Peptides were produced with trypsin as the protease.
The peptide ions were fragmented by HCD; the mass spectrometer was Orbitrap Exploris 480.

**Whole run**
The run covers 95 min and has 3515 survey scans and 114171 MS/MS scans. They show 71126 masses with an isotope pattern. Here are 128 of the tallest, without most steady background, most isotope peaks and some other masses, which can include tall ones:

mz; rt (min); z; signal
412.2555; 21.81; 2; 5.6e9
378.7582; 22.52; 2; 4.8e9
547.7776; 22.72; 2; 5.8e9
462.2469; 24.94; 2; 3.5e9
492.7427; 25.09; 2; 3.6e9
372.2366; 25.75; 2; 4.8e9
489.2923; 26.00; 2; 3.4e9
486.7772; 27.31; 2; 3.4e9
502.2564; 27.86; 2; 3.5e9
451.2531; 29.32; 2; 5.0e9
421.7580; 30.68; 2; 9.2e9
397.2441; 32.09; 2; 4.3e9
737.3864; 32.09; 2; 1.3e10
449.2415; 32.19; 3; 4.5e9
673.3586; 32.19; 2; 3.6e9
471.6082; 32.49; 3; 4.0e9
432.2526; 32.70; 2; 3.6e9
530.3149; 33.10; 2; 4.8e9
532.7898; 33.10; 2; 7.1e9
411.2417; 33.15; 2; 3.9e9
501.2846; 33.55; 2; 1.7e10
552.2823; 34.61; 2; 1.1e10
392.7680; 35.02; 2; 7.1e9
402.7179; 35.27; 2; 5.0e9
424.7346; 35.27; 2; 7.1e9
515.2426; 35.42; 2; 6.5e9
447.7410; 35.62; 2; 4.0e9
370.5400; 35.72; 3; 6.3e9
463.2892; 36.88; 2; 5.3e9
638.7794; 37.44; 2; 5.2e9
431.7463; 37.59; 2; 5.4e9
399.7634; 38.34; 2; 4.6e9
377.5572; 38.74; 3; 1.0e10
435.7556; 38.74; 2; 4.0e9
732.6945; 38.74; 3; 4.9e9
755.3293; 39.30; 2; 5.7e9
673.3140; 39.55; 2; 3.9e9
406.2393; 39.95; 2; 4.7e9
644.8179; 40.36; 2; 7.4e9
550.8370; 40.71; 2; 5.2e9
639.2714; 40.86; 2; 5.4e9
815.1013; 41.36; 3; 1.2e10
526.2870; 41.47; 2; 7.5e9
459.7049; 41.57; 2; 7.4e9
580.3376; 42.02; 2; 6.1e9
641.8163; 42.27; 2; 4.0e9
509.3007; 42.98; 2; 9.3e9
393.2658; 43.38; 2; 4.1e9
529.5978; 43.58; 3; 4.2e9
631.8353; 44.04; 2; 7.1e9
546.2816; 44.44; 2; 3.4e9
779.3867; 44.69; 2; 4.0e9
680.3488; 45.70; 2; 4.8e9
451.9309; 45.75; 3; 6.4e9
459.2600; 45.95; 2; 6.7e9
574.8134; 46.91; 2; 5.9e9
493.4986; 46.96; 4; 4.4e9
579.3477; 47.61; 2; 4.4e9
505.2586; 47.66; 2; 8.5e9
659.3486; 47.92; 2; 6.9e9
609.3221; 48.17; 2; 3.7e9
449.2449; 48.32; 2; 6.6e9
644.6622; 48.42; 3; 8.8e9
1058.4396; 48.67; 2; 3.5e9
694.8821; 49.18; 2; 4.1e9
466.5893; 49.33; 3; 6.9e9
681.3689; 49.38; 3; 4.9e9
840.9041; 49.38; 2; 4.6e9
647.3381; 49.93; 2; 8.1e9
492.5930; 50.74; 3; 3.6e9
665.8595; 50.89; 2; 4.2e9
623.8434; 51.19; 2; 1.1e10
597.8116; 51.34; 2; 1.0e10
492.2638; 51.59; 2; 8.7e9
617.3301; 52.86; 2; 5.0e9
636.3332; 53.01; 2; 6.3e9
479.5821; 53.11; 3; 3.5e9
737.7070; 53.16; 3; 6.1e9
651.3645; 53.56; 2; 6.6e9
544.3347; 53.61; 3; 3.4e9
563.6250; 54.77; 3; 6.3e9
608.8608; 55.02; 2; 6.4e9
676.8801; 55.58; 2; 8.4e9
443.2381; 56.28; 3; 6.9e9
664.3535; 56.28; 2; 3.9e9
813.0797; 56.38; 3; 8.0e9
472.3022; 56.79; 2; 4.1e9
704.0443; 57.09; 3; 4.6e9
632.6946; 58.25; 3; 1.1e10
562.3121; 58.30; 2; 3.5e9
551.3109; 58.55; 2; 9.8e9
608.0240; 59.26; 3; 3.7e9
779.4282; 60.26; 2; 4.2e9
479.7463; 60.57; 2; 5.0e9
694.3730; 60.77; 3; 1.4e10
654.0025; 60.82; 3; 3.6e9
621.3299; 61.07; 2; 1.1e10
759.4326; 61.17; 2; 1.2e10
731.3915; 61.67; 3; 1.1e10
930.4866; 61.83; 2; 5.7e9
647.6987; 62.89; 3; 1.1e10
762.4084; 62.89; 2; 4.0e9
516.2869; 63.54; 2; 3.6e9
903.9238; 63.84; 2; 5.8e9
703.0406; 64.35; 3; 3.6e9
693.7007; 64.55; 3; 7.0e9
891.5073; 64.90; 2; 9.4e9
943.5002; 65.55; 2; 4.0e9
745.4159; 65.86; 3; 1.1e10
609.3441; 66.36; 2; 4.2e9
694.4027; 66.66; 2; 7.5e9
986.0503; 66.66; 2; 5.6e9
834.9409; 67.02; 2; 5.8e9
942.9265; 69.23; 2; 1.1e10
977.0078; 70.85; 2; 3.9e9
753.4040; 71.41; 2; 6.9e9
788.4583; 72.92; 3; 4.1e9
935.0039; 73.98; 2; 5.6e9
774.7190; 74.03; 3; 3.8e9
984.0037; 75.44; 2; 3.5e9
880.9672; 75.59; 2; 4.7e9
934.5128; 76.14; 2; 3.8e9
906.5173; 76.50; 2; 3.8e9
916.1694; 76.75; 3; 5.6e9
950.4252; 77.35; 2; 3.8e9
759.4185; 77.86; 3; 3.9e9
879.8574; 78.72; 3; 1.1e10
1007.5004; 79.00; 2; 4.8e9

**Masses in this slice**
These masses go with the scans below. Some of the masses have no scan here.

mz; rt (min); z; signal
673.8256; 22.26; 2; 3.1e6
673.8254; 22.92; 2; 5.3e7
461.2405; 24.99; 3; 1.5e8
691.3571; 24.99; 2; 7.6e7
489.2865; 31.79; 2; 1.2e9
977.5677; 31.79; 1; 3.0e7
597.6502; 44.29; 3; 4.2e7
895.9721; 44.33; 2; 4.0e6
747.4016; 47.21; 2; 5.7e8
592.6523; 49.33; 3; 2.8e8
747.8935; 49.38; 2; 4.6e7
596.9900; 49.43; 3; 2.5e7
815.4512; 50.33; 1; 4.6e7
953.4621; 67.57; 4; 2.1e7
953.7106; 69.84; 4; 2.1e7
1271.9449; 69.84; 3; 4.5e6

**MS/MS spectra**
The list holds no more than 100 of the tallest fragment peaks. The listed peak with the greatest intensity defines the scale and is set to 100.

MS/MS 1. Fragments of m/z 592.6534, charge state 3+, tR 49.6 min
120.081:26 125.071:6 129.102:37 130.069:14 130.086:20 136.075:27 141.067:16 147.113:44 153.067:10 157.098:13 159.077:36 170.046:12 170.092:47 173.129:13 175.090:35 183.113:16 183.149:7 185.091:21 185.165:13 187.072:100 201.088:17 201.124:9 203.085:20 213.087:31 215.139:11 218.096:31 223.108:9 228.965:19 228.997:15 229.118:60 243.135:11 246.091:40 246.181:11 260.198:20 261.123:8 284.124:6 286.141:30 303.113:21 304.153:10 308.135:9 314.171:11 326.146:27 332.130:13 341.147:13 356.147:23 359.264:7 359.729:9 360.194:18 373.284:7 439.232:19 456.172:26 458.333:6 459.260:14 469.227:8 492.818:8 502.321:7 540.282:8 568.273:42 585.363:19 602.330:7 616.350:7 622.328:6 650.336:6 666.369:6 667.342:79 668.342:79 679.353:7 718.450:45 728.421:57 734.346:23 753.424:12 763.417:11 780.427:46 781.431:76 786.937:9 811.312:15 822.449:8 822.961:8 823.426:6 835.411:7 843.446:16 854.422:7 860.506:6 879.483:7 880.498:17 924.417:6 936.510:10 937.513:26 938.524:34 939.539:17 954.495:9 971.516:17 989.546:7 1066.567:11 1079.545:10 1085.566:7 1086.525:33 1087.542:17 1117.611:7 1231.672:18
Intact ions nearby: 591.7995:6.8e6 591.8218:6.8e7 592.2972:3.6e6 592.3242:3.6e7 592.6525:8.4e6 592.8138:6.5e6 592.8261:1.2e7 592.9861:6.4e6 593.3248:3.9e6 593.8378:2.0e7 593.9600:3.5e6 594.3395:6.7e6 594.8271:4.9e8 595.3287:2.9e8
Ranked matches:
- MAELVNQEFKPLEVK isolated at M+1 [0.85]
What each peak is: 120.081 = immonium F; 129.102 = y1-H2O; 130.086 = y1-NH3; 147.113 = y1; 175.090 = a2; 203.085 = b2; 246.181 = y2; 332.130 = b3; 585.363 = y5; 616.350 = y10++; 786.937 = y13++; 822.449 = y14++; 1117.611 = y9; 1231.672 = y10

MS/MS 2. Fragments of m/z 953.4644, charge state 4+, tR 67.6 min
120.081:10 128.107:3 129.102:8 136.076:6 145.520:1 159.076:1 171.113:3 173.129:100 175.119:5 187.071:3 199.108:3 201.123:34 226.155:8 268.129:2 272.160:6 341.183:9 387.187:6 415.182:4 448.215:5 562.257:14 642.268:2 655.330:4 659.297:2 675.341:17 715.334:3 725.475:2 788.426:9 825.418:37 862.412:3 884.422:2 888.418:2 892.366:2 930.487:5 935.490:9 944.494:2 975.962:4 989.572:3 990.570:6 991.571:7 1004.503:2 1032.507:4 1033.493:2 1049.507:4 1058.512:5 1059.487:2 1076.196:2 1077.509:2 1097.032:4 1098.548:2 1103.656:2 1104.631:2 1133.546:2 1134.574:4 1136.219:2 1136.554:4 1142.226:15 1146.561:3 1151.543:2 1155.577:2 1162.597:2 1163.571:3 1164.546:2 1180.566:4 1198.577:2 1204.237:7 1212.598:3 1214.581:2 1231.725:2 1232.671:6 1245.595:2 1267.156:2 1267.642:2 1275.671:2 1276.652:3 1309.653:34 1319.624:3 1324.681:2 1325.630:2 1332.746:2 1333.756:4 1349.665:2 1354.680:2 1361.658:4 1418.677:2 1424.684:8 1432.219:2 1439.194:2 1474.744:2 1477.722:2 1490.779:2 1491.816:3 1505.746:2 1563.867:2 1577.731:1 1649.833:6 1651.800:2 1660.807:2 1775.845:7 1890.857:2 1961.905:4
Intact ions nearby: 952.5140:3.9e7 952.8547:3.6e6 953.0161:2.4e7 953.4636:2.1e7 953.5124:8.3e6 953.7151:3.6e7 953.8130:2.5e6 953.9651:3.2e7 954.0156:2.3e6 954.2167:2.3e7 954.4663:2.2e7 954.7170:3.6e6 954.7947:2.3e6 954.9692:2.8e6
Ranked matches:
- SIADPTSEFSQDKLVEIGEDPKDPGGYFIINGSER [0.99]
What each peak is: 120.081 = immonium F; 136.076 = immonium Y; 159.076 = internal AD-CO; 171.113 = internal IG; 173.129 = a2; 175.119 = y1; 187.071 = internal AD; 199.108 = internal PT; 201.123 = b2; 226.155 = internal PK; 272.160 = b3; 341.183 = internal DPK; 387.187 = b4; 415.182 = internal PTSE; 448.215 = y4; 562.257 = y5; 655.330 = y12++; 675.341 = y6; 788.426 = y7; 825.418 = y15++; 935.490 = y8; 975.962 = y18++; 1032.507 = y19++; 1076.196 = y29+++; 1097.032 = y20++; 1098.548 = y9; 1142.226 = y31+++; 1146.561 = y21++; 1155.577 = y10; 1180.566 = y32+++; 1204.237 = y33+++; 1212.598 = y11; 1267.156 = y23++; 1309.653 = y12; 1319.624 = b25-H2O++; 1324.681 = y24++; 1424.684 = y13; 1432.219 = y26++; 1505.746 = y27++; 1649.833 = y15

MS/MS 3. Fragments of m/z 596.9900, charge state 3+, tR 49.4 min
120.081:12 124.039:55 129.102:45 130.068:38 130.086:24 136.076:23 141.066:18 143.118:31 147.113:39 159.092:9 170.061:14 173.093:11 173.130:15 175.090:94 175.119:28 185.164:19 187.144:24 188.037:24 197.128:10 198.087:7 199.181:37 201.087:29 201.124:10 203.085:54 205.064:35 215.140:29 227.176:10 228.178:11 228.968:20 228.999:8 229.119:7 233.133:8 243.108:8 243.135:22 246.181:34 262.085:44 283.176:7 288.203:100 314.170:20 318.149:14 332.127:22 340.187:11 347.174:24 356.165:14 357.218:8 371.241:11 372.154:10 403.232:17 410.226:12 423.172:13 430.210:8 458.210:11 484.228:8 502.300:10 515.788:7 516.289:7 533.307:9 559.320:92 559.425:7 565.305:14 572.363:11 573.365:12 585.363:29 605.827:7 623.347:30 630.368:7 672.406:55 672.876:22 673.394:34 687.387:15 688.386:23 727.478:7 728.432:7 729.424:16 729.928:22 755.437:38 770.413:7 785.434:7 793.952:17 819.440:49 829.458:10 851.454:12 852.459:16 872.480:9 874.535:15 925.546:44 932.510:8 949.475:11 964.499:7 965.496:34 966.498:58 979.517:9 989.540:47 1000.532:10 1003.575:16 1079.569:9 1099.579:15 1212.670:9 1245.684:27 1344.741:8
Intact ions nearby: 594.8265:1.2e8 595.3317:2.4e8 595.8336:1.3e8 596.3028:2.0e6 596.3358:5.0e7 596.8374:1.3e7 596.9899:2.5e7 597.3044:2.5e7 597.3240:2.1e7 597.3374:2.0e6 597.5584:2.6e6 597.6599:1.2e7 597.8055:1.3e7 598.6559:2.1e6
Ranked matches:
- MAELVNQEFK[+14.0157]PLEVK [0.90]
What each peak is: 120.081 = immonium F; 129.102 = y1-H2O; 130.086 = y1-NH3; 147.113 = y1; 175.090 = a2; 203.085 = b2; 246.181 = y2; 314.170 = internal AEL; 332.127 = b3; 340.187 = internal PLE; 357.218 = y3-H2O; 372.154 = internal NQE; 502.300 = y8++; 585.363 = y5; 623.347 = y10++; 672.876 = y11++; 727.478 = y6; 729.424 = y12++; 729.928 = y12++ 13C; 785.434 = y13-NH3++; 793.952 = y13++; 829.458 = y14++; 874.535 = y7; 1003.575 = y8; 1245.684 = y10; 1344.741 = y11

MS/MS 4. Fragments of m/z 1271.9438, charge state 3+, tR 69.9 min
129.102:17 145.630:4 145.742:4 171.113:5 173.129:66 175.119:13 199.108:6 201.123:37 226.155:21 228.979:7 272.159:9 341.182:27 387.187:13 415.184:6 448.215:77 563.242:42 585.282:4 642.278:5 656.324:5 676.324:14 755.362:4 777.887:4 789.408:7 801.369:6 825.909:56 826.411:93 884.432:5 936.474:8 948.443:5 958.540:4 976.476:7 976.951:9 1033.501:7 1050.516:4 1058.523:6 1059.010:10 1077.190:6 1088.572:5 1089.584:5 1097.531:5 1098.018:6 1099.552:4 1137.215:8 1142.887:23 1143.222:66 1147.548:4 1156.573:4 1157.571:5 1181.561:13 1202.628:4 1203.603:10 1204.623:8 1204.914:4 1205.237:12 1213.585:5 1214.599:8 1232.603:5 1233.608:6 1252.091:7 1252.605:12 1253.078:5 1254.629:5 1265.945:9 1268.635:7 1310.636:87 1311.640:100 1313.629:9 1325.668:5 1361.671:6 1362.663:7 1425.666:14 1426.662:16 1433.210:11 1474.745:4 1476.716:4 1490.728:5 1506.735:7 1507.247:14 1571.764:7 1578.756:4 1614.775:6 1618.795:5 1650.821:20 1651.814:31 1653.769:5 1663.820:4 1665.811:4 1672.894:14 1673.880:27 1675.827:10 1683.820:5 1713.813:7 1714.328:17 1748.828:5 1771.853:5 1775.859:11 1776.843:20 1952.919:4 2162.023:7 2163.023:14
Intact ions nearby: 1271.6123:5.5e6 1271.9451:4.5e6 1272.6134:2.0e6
Ranked matches:
- SIADPTSEFSQDKLVEIGEDPKDPGGYFIIN[+0.9840]GSER isolated at M+2 [0.45]
What each peak is: 173.129 = a2; 175.119 = y1; 201.123 = b2; 272.159 = b3; 341.182 = internal DPK; 387.187 = b4; 415.184 = internal PTSE; 448.215 = y4; 563.242 = y5; 585.282 = b6; 676.324 = y6; 789.408 = y7; 801.369 = b8; 825.909 = y15++; 826.411 = y15++ 13C; 936.474 = y8; 948.443 = b9; 1097.531 = y20++; 1099.552 = y9; 1156.573 = y10; 1157.571 = y10 13C; 1203.603 = y22++; 1213.585 = y11; 1310.636 = y12; 1311.640 = y12 13C; 1425.666 = y13; 1426.662 = y13 13C; 1618.795 = b15; 1650.821 = y15; 1651.814 = y15 13C; 1748.828 = y16-NH3; 2162.023 = b20; 2163.023 = b20 13C

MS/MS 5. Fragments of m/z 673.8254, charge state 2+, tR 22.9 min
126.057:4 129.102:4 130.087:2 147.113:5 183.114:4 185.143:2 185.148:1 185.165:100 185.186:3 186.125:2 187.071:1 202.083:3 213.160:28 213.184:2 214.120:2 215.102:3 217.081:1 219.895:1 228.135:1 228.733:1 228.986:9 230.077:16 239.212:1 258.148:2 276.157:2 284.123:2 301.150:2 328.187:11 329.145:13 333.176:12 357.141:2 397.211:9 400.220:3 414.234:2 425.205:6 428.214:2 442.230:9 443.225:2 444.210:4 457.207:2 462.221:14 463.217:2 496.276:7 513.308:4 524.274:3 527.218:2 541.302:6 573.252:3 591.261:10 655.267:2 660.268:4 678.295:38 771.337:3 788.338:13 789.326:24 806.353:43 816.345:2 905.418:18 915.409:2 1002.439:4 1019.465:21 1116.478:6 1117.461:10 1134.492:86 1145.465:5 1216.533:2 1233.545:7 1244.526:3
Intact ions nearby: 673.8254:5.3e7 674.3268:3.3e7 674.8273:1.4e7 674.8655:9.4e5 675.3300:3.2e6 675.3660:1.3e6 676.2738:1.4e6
Ranked matches:
- LVDNVQSEEGEK [0.99]
What each peak is: 129.102 = y1-H2O; 130.087 = y1-NH3; 147.113 = y1; 185.165 = a2; 186.125 = internal NV-CO; 187.071 = internal EG; 202.083 = internal DN-CO; 213.160 = b2; 214.120 = internal NV; 215.102 = internal VD; 217.081 = internal SE; 228.135 = internal VQ; 230.077 = internal DN; 258.148 = y2-H2O; 276.157 = y2; 328.187 = b3; 329.145 = internal VDN; 333.176 = y3; 414.234 = a4; 425.205 = b4-NH3; 428.214 = internal VDNV; 442.230 = b4; 444.210 = y4-H2O; 457.207 = internal DNVQ; 462.221 = y4; 524.274 = b5-NH3; 541.302 = b5; 573.252 = y5-H2O; 591.261 = y5; 678.295 = y6; 788.338 = y7-H2O; 789.326 = y7-NH3; 806.353 = y7; 905.418 = y8; 1002.439 = y9-NH3; 1019.465 = y9; 1116.478 = y10-H2O; 1117.461 = y10-NH3; 1134.492 = y10; 1216.533 = y11-NH3

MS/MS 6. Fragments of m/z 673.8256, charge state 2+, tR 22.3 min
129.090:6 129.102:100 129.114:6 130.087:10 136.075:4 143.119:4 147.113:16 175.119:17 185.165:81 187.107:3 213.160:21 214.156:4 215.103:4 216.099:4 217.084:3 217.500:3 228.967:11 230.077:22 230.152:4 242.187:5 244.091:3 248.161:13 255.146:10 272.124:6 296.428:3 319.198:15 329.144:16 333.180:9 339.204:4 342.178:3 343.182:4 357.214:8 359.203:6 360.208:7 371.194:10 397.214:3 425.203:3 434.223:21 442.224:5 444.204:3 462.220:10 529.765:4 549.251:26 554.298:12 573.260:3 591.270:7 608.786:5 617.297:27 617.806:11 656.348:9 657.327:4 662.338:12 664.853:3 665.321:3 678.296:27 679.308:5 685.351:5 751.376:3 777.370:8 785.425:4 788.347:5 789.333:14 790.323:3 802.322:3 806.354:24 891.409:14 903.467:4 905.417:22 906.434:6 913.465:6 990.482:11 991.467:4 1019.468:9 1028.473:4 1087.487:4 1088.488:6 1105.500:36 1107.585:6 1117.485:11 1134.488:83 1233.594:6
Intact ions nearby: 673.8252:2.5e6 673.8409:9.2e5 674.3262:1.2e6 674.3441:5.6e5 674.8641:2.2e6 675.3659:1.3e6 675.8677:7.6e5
The same precursor as scan 5. Recurring here: that scan's y3, y4, y5, y6, y7, y8, y9 and y10.
Ranked matches:
- LVDNVQSEEGEK [0.99]
What each peak is: 129.102 = y1-H2O; 130.087 = y1-NH3; 147.113 = y1; 185.165 = a2; 213.160 = b2; 329.144 = internal VDN; 333.180 = y3; 342.178 = internal NVQ; 425.203 = b4-NH3; 442.224 = b4; 444.204 = y4-H2O; 462.220 = y4; 573.260 = y5-H2O; 591.270 = y5; 665.321 = precursor-NH3++; 678.296 = y6; 788.347 = y7-H2O; 789.333 = y7-NH3; 806.354 = y7; 905.417 = y8; 1019.468 = y9; 1117.485 = y10-NH3; 1134.488 = y10

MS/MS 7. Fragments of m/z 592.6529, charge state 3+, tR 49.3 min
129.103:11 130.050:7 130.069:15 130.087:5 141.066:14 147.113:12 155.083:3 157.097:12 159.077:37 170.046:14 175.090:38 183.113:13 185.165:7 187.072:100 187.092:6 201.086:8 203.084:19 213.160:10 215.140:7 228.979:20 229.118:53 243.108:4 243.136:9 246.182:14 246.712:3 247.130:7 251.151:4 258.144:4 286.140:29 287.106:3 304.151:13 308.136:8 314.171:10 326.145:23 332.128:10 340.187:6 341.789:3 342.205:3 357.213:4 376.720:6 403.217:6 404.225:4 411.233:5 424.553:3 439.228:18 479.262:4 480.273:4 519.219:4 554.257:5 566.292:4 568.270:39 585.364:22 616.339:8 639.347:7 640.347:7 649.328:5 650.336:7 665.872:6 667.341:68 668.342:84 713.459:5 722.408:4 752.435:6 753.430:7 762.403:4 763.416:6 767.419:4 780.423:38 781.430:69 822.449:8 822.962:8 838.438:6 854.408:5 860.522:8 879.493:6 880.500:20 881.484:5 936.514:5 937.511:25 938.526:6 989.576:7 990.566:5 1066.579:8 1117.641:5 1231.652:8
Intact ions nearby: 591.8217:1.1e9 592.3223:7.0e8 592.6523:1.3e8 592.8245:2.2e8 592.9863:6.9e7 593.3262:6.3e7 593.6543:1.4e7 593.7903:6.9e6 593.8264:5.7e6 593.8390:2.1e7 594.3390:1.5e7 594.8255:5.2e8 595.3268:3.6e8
Ranked matches:
- MAELVNQEFKPLEVK isolated at M+1 [0.99]
What each peak is: 129.103 = y1-H2O; 130.087 = y1-NH3; 147.113 = y1; 175.090 = a2; 203.084 = b2; 246.182 = y2; 332.128 = b3; 357.213 = y3-H2O; 585.364 = y5; 616.339 = y10++; 665.872 = y11++; 713.459 = y6; 722.408 = y12++; 822.449 = y14++; 860.522 = y7; 989.576 = y8; 1117.641 = y9; 1231.652 = y10

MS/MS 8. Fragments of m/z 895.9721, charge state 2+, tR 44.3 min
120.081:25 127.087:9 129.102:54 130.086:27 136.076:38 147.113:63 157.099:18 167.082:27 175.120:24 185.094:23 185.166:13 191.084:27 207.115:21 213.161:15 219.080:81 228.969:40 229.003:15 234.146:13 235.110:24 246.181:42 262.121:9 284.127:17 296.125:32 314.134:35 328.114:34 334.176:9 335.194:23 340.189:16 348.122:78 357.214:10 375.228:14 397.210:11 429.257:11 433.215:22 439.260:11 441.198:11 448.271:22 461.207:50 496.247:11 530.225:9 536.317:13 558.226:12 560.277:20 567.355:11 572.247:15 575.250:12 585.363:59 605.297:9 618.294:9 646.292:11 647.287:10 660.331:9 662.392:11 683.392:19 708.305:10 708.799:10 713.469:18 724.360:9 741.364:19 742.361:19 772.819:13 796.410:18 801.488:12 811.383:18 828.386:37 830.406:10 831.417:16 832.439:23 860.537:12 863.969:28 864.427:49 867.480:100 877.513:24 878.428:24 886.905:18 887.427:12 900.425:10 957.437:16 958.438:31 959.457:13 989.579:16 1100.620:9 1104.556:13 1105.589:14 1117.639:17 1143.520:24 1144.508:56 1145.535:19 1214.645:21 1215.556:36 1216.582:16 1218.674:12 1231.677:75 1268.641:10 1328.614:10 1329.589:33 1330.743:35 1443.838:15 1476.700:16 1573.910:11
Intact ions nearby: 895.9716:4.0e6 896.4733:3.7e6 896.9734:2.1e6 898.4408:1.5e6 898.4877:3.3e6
Compared with scan 3, the neutral mass is about 1.98 Da heavier. Recurring here: that scan's y1, y2 and y5.
Ranked matches:
- M[+15.9949]AELVNQEFKPLEVK [0.99]
What each peak is: 120.081 = immonium F; 129.102 = y1-H2O; 130.086 = y1-NH3; 147.113 = y1; 191.084 = a2; 219.080 = b2; 246.181 = y2; 284.127 = b3-CH4SO; 340.189 = internal PLE; 348.122 = b3; 357.214 = y3-H2O; 375.228 = y3; 397.210 = b4-CH4SO; 433.215 = a4; 439.260 = internal PLEV; 461.207 = b4; 560.277 = b5; 567.355 = y5-H2O; 585.363 = y5; 713.469 = y6; 860.537 = y7; 989.579 = y8; 1100.620 = y9-NH3; 1117.639 = y9; 1214.645 = y10-NH3; 1231.677 = y10; 1330.743 = y11; 1443.838 = y12

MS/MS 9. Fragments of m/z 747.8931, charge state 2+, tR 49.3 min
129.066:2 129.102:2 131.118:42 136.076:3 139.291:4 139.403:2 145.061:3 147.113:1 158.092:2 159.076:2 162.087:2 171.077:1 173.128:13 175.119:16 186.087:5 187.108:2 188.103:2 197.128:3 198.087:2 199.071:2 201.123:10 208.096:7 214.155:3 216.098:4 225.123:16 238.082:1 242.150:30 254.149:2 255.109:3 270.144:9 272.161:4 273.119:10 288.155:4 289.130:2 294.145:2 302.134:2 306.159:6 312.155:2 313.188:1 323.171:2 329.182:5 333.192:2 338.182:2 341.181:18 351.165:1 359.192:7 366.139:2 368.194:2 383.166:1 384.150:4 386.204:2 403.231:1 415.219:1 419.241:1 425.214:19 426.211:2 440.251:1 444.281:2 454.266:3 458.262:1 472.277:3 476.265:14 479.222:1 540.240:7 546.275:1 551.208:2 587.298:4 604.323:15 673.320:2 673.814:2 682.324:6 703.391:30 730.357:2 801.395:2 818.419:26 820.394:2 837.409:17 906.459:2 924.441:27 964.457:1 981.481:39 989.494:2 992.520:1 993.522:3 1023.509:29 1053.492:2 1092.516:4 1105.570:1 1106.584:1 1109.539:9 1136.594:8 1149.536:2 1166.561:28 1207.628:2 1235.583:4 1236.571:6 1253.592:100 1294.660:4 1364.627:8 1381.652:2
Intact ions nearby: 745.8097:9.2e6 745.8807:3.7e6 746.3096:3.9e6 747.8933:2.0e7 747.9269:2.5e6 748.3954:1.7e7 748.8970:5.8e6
Ranked matches:
- SLSAIVSPTVN[+0.9840]SYR [0.99]
What each peak is: 136.076 = immonium Y; 158.092 = y1-NH3; 173.128 = a2; 175.119 = y1; 201.123 = b2; 254.149 = internal LSA-H2O; 270.144 = b3-H2O; 272.161 = internal LSA; 288.155 = b3; 302.134 = internal VN[+0.9840]S; 338.182 = y2; 341.181 = b4-H2O; 359.192 = b4; 425.214 = y3; 444.281 = a5; 454.266 = b5-H2O; 472.277 = b5; 540.240 = y4; 604.323 = y11++; 837.409 = y7; 924.441 = y8; 1023.509 = y9; 1136.594 = y10; 1207.628 = y11; 1294.660 = y12

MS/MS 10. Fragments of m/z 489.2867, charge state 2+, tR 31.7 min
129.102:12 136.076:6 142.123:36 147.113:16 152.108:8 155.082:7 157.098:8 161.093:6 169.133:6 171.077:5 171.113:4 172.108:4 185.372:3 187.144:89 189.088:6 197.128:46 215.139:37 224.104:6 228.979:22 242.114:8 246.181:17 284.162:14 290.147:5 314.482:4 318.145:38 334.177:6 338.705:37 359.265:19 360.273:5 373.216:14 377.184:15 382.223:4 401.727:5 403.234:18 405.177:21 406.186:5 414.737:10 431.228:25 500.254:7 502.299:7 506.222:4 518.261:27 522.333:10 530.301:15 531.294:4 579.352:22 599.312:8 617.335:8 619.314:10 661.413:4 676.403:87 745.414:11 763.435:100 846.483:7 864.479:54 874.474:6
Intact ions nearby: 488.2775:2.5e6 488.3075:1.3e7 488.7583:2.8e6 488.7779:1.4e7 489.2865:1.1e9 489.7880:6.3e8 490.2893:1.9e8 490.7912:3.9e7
Ranked matches:
- ITSPGYIVK [0.99]
What each peak is: 129.102 = y1-H2O; 136.076 = immonium Y; 147.113 = y1; 155.082 = internal PG; 161.093 = internal TS-CO; 171.077 = internal TS-H2O; 187.144 = a2; 189.088 = internal TS; 197.128 = b2-H2O; 215.139 = b2; 224.104 = internal SPG-H2O; 242.114 = internal SPG; 246.181 = y2; 284.162 = b3-H2O; 318.145 = internal PGY; 334.177 = internal GYI; 338.705 = y6++; 359.265 = y3; 373.216 = y7-H2O++; 382.223 = y7++; 405.177 = internal SPGY; 431.228 = internal PGYI; 522.333 = y4; 530.301 = internal PGYIV; 579.352 = y5; 619.314 = b6; 676.403 = y6; 763.435 = y7; 864.479 = y8

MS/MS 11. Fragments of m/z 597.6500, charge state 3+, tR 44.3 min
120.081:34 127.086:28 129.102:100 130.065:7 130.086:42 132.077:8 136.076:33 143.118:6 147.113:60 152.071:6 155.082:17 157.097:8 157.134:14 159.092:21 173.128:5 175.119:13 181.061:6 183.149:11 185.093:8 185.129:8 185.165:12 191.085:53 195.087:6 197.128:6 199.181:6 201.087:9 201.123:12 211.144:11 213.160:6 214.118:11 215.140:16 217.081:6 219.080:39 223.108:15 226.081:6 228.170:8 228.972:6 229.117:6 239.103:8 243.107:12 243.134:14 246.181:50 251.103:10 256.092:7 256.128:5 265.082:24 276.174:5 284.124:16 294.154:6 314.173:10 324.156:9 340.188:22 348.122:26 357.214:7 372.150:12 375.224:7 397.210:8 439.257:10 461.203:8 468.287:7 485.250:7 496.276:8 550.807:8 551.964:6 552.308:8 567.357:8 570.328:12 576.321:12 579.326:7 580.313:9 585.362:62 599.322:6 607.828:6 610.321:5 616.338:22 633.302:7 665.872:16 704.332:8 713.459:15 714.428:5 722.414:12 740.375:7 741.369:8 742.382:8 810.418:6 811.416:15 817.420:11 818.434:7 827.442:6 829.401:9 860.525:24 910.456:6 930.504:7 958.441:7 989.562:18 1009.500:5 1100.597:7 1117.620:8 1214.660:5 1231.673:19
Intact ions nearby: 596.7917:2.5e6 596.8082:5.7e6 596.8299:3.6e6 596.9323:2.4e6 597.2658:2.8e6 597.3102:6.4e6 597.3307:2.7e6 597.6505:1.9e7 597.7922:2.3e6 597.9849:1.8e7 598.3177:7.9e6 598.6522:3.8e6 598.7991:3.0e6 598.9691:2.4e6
The same neutral mass as scan 8, in a different charge state and at about the same time. The peaks in common include that scan's y2, y3, y5, y6, y7, y8, y9 and y10.
Ranked matches:
- M[+15.9949]AELVNQEFKPLEVK [0.99]
What each peak is: 120.081 = immonium F; 129.102 = y1-H2O; 130.086 = y1-NH3; 147.113 = y1; 155.082 = b2-CH4SO; 183.149 = internal PL-CO; 185.165 = internal LV-CO; 191.085 = a2; 201.087 = internal AE; 201.123 = internal EV-CO; 211.144 = internal PL; 213.160 = internal LV; 214.118 = internal VN; 215.140 = internal EL-CO; 219.080 = b2; 228.170 = y2-H2O; 229.117 = internal EV; 243.107 = internal NQ; 243.134 = internal EL; 246.181 = y2; 284.124 = b3-CH4SO; 314.173 = internal AEL; 340.188 = internal PLE; 348.122 = b3; 357.214 = y3-H2O; 372.150 = internal NQE; 375.224 = y3; 397.210 = b4-CH4SO; 439.257 = internal PLEV; 461.203 = b4; 496.276 = b5-CH4SO; 550.807 = y9-NH3++; 576.321 = precursor-CH4SO+++; 585.362 = y5; 607.828 = y10-NH3++; 610.321 = b6-CH4SO; 616.338 = y10++; 665.872 = y11++; 713.459 = y6; 722.414 = y12++; 860.525 = y7; 989.562 = y8; 1100.597 = y9-NH3; 1117.620 = y9; 1231.673 = y10

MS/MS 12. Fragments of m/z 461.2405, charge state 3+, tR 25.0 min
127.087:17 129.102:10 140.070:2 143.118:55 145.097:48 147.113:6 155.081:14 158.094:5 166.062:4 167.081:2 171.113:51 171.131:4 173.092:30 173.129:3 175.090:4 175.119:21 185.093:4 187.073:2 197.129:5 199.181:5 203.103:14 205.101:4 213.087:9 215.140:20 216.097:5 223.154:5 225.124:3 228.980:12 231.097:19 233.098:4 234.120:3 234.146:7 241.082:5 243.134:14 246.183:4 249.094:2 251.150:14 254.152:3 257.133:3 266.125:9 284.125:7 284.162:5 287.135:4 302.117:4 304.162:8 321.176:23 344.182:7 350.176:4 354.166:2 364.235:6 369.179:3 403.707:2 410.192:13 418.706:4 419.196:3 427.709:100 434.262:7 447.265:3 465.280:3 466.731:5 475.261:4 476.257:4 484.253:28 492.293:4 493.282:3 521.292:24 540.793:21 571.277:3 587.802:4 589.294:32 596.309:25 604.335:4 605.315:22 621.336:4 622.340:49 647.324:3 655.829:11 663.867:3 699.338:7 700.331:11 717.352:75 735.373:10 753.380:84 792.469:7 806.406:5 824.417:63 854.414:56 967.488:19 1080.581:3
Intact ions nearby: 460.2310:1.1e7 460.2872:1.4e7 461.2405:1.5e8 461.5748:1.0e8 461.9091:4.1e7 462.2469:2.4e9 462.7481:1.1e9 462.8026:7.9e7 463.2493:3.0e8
Ranked matches:
- ATELLHQEGVER [0.99]
What each peak is: 145.097 = a2; 155.081 = b2-H2O; 158.094 = y1-NH3; 173.092 = b2; 175.119 = y1; 187.073 = internal EG; 203.103 = internal TE-CO; 213.087 = internal TE-H2O; 215.140 = internal EL-CO; 223.154 = internal LH-CO; 225.124 = internal EL-H2O; 231.097 = internal TE; 243.134 = internal EL; 251.150 = internal LH; 266.125 = internal HQ; 284.125 = b3-H2O; 287.135 = y2-NH3; 304.162 = y2; 344.182 = internal TEL; 350.176 = y6-H2O++; 364.235 = internal LLH; 418.706 = y7-H2O++; 419.196 = y7-NH3++; 427.709 = y7++; 484.253 = y8++; 492.293 = internal LLHQ; 540.793 = y9++; 571.277 = y5-H2O; 589.294 = y5; 596.309 = y10-H2O++; 605.315 = y10++; 647.324 = y11-NH3++; 655.829 = y11++; 699.338 = y6-H2O; 700.331 = y6-NH3; 717.352 = y6; 854.414 = y7; 967.488 = y8; 1080.581 = y9

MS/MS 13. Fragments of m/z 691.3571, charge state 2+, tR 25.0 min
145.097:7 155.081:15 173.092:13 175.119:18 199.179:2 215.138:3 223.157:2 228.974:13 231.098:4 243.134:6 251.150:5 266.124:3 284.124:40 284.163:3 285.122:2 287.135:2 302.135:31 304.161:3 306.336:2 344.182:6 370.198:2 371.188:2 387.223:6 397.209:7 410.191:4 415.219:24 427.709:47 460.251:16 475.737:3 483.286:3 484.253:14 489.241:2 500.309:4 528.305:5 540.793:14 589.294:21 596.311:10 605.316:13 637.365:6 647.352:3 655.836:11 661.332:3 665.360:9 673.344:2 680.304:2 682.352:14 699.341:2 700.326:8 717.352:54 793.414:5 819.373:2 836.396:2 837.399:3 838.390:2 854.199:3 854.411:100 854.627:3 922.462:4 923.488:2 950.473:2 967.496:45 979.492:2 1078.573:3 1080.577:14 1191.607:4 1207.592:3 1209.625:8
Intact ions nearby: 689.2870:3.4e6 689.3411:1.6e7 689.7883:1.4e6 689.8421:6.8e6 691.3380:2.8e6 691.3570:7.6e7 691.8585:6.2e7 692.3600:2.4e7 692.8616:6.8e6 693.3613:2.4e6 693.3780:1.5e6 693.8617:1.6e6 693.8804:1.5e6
Same neutral mass as scan 12, in a different charge state and at about the same time. The peaks in common include scan 12's y7, y7++, y8, y8++, y9, y9++, y10++ and y11++.
Ranked matches:
- ATELLHQEGVER [0.99]
What each peak is: 145.097 = a2; 155.081 = b2-H2O; 173.092 = b2; 175.119 = y1; 215.138 = internal EL-CO; 223.157 = internal LH-CO; 231.098 = internal TE; 243.134 = internal EL; 251.150 = internal LH; 266.124 = internal HQ; 284.124 = b3-H2O; 287.135 = y2-NH3; 302.135 = b3; 304.161 = y2; 344.182 = internal TEL; 387.223 = a4; 415.219 = b4; 427.709 = y7++; 460.251 = y4; 475.737 = y8-NH3++; 484.253 = y8++; 500.309 = a5; 528.305 = b5; 540.793 = y9++; 589.294 = y5; 596.311 = y10-H2O++; 605.316 = y10++; 637.365 = a6; 647.352 = b6-H2O; 655.836 = y11++; 665.360 = b6; 682.352 = precursor-H2O++; 699.341 = y6-H2O; 700.326 = y6-NH3; 717.352 = y6; 793.414 = b7; 836.396 = y7-H2O; 854.411 = y7; 922.462 = b8; 950.473 = y8-NH3; 967.496 = y8; 979.492 = b9; 1080.577 = y9; 1191.607 = y10-H2O; 1207.592 = b11; 1209.625 = y10

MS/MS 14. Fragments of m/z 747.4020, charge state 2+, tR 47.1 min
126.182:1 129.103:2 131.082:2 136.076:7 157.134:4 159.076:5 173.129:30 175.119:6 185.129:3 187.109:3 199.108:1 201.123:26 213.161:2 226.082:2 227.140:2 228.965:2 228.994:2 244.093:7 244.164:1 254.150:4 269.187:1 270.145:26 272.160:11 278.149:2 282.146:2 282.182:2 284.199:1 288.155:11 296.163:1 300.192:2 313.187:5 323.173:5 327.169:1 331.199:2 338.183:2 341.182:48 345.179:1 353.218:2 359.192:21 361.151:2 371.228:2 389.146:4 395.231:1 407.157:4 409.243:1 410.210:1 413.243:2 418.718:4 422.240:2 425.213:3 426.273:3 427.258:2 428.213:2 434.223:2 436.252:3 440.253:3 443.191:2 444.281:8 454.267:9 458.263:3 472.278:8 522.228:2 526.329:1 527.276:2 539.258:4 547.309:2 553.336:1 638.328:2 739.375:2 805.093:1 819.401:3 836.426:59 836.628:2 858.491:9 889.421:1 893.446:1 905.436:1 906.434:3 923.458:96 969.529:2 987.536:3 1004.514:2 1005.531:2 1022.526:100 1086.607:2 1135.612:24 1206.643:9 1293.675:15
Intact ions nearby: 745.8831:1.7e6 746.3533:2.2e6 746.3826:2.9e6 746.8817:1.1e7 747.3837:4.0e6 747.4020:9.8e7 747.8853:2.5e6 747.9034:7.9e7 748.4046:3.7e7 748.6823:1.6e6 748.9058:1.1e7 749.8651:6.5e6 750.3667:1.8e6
Against scan 9, the neutral mass is about 0.98 Da lighter. The peaks in common include scan 9's b2, b3, b4, b5, y1, y2 and y3. Shifted by that mass: scan 9's y4 to 539.258, y7 to 836.426, y8 to 923.458, y9 to 1022.526, y10 to 1135.612.
Ranked matches:
- SLSAIVSPTVNSYR [0.99]
What each peak is: 131.082 = internal SA-CO; 136.076 = immonium Y; 157.134 = internal AI-CO; 159.076 = internal SA; 173.129 = a2; 175.119 = y1; 185.129 = internal AI; 187.109 = internal VS; 199.108 = internal PT; 201.123 = b2; 213.161 = internal IV; 254.150 = internal LSA-H2O; 270.145 = b3-H2O; 272.160 = internal LSA; 282.182 = internal IVS-H2O; 284.199 = internal AIV; 288.155 = b3; 300.192 = internal IVS; 331.199 = a4; 338.183 = y2; 341.182 = b4-H2O; 359.192 = b4; 371.228 = internal SAIV; 418.718 = y7++; 425.213 = y3; 444.281 = a5; 454.267 = b5-H2O; 472.278 = b5; 522.228 = y4-NH3; 539.258 = y4; 553.336 = b6-H2O; 638.328 = y5; 739.375 = y6; 819.401 = y7-NH3; 836.426 = y7; 905.436 = y8-H2O; 906.434 = y8-NH3; 923.458 = y8; 1004.514 = y9-H2O; 1022.526 = y9; 1135.612 = y10; 1206.643 = y11; 1293.675 = y12
Probably co-isolated: ENYVEPTLIEASK, charge 2, m/z 746.88; its peaks: 244.093 = b2; 407.157 = b3; 434.223 = y4; 547.309 = y5; 858.491 = y8; 987.536 = y9; 1086.607 = y10

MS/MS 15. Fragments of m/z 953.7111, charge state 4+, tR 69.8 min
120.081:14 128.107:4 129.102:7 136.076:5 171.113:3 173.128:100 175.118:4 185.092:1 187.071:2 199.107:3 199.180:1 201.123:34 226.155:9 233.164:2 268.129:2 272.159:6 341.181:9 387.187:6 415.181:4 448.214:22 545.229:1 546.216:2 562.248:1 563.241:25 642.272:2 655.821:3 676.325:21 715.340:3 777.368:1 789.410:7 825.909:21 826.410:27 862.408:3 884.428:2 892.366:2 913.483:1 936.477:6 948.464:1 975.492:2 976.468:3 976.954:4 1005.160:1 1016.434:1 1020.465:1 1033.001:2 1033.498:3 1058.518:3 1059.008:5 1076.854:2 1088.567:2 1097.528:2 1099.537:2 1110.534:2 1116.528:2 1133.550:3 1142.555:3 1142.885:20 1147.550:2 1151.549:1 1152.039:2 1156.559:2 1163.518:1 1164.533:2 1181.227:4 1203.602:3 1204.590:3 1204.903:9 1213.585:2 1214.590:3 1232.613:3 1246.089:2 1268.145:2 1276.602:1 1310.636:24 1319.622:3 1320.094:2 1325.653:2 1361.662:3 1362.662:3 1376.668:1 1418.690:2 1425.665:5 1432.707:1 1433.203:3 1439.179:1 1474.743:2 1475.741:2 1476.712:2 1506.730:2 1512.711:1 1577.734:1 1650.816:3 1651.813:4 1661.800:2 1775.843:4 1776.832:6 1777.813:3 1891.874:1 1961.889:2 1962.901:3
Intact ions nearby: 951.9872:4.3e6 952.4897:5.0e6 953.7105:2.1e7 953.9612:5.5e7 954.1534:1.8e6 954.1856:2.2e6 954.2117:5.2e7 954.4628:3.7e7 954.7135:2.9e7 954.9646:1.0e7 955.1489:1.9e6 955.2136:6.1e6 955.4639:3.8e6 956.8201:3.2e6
Relative to scan 2, the neutral mass is about 0.99 Da heavier. Recurring here: that scan's b2, b3, b4, y1 and y4. Moved by the same mass: scan 2's y5 to 563.241, y6 to 676.325, y7 to 789.410, y8 to 936.477, y9 to 1099.537.
Ranked matches:
- SIADPTSEFSQDKLVEIGEDPKDPGGYFIIN[+0.9840]GSER [0.99]
What each peak is: 120.081 = immonium F; 136.076 = immonium Y; 171.113 = internal IG; 173.128 = a2; 175.118 = y1; 187.071 = internal AD; 199.107 = internal PT; 201.123 = b2; 226.155 = internal PK; 272.159 = b3; 341.181 = internal DPK; 387.187 = b4; 415.181 = internal PTSE; 448.214 = y4; 545.229 = y5-H2O; 546.216 = y5-NH3; 562.248 = internal PTSEF; 563.241 = y5; 655.821 = y12++; 676.325 = y6; 789.410 = y7; 825.909 = y15++; 826.410 = y15++ 13C; 936.477 = y8; 1033.001 = y19++; 1033.498 = y19++ 13C; 1097.528 = y20++; 1099.537 = y9; 1142.555 = y31+++; 1156.559 = y10; 1163.518 = b11; 1203.602 = y22++; 1213.585 = y11; 1214.590 = y11 13C; 1310.636 = y12; 1319.622 = b25-H2O++; 1425.665 = y13; 1432.707 = y26++; 1433.203 = y26++ 13C; 1650.816 = y15; 1651.813 = y15 13C

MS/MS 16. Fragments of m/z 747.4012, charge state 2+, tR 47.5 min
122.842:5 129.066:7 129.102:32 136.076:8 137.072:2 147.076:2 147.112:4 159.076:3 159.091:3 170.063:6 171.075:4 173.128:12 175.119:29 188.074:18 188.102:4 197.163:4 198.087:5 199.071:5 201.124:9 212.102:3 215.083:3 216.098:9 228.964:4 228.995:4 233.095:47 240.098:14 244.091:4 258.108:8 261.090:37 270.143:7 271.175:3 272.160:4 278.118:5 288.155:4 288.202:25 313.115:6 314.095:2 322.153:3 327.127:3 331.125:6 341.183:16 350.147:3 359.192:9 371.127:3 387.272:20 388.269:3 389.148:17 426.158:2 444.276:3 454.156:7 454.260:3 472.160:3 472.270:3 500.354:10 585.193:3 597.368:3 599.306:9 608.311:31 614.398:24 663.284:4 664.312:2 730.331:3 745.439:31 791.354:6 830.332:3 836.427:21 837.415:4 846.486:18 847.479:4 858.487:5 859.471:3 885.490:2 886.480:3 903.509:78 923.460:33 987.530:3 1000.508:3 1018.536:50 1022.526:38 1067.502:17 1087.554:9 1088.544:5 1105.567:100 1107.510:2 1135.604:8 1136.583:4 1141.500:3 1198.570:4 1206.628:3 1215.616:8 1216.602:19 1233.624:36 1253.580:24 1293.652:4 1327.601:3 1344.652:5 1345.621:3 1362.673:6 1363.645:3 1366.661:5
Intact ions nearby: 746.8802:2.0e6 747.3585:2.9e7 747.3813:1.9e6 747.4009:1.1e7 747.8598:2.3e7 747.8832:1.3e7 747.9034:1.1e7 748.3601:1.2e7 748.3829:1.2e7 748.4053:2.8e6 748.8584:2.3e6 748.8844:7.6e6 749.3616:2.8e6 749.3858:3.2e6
Same precursor as scan 14 and at about the same time. The peaks in common include scan 14's b3, b4, b5, y1, y7, y8, y9 and y10.
Ranked matches:
- SLSAIVSPTVNSYR [0.99]
What each peak is: 136.076 = immonium Y; 173.128 = a2; 175.119 = y1; 201.124 = b2; 270.143 = b3-H2O; 288.155 = b3; 341.183 = b4-H2O; 359.192 = b4; 454.260 = b5-H2O; 472.270 = b5; 836.427 = y7; 923.460 = y8; 1022.526 = y9; 1135.604 = y10
Probably co-isolated: MEQSDGTMNLVLR, charge 2, m/z 747.36; its peaks: 261.090 = b2; 288.202 = y2; 387.272 = y3; 389.148 = b3; 500.354 = y4; 614.398 = y5; 745.439 = y6; 846.486 = y7; 903.509 = y8; 1018.536 = y9; 1105.567 = y10; 1233.624 = y11; 1362.673 = y12

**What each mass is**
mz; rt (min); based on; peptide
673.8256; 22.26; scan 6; LVDNVQSEEGEK
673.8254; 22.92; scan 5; LVDNVQSEEGEK
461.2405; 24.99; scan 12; ATELLHQEGVER
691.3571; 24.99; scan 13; ATELLHQEGVER
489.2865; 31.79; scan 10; ITSPGYIVK
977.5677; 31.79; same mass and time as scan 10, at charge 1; ITSPGYIVK
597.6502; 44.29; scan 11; M[+15.9949]AELVNQEFKPLEVK
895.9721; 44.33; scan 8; M[+15.9949]AELVNQEFKPLEVK
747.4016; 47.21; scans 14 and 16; SLSAIVSPTVNSYR
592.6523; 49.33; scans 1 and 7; MAELVNQEFKPLEVK isolated at M+1
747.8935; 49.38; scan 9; SLSAIVSPTVN[+0.9840]SYR
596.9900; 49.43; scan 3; MAELVNQEFK[+14.0157]PLEVK
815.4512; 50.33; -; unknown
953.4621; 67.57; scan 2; SIADPTSEFSQDKLVEIGEDPKDPGGYFIINGSER
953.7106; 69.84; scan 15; SIADPTSEFSQDKLVEIGEDPKDPGGYFIIN[+0.9840]GSER
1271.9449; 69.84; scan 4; SIADPTSEFSQDKLVEIGEDPKDPGGYFIIN[+0.9840]GSER isolated at M+2 (only a guess)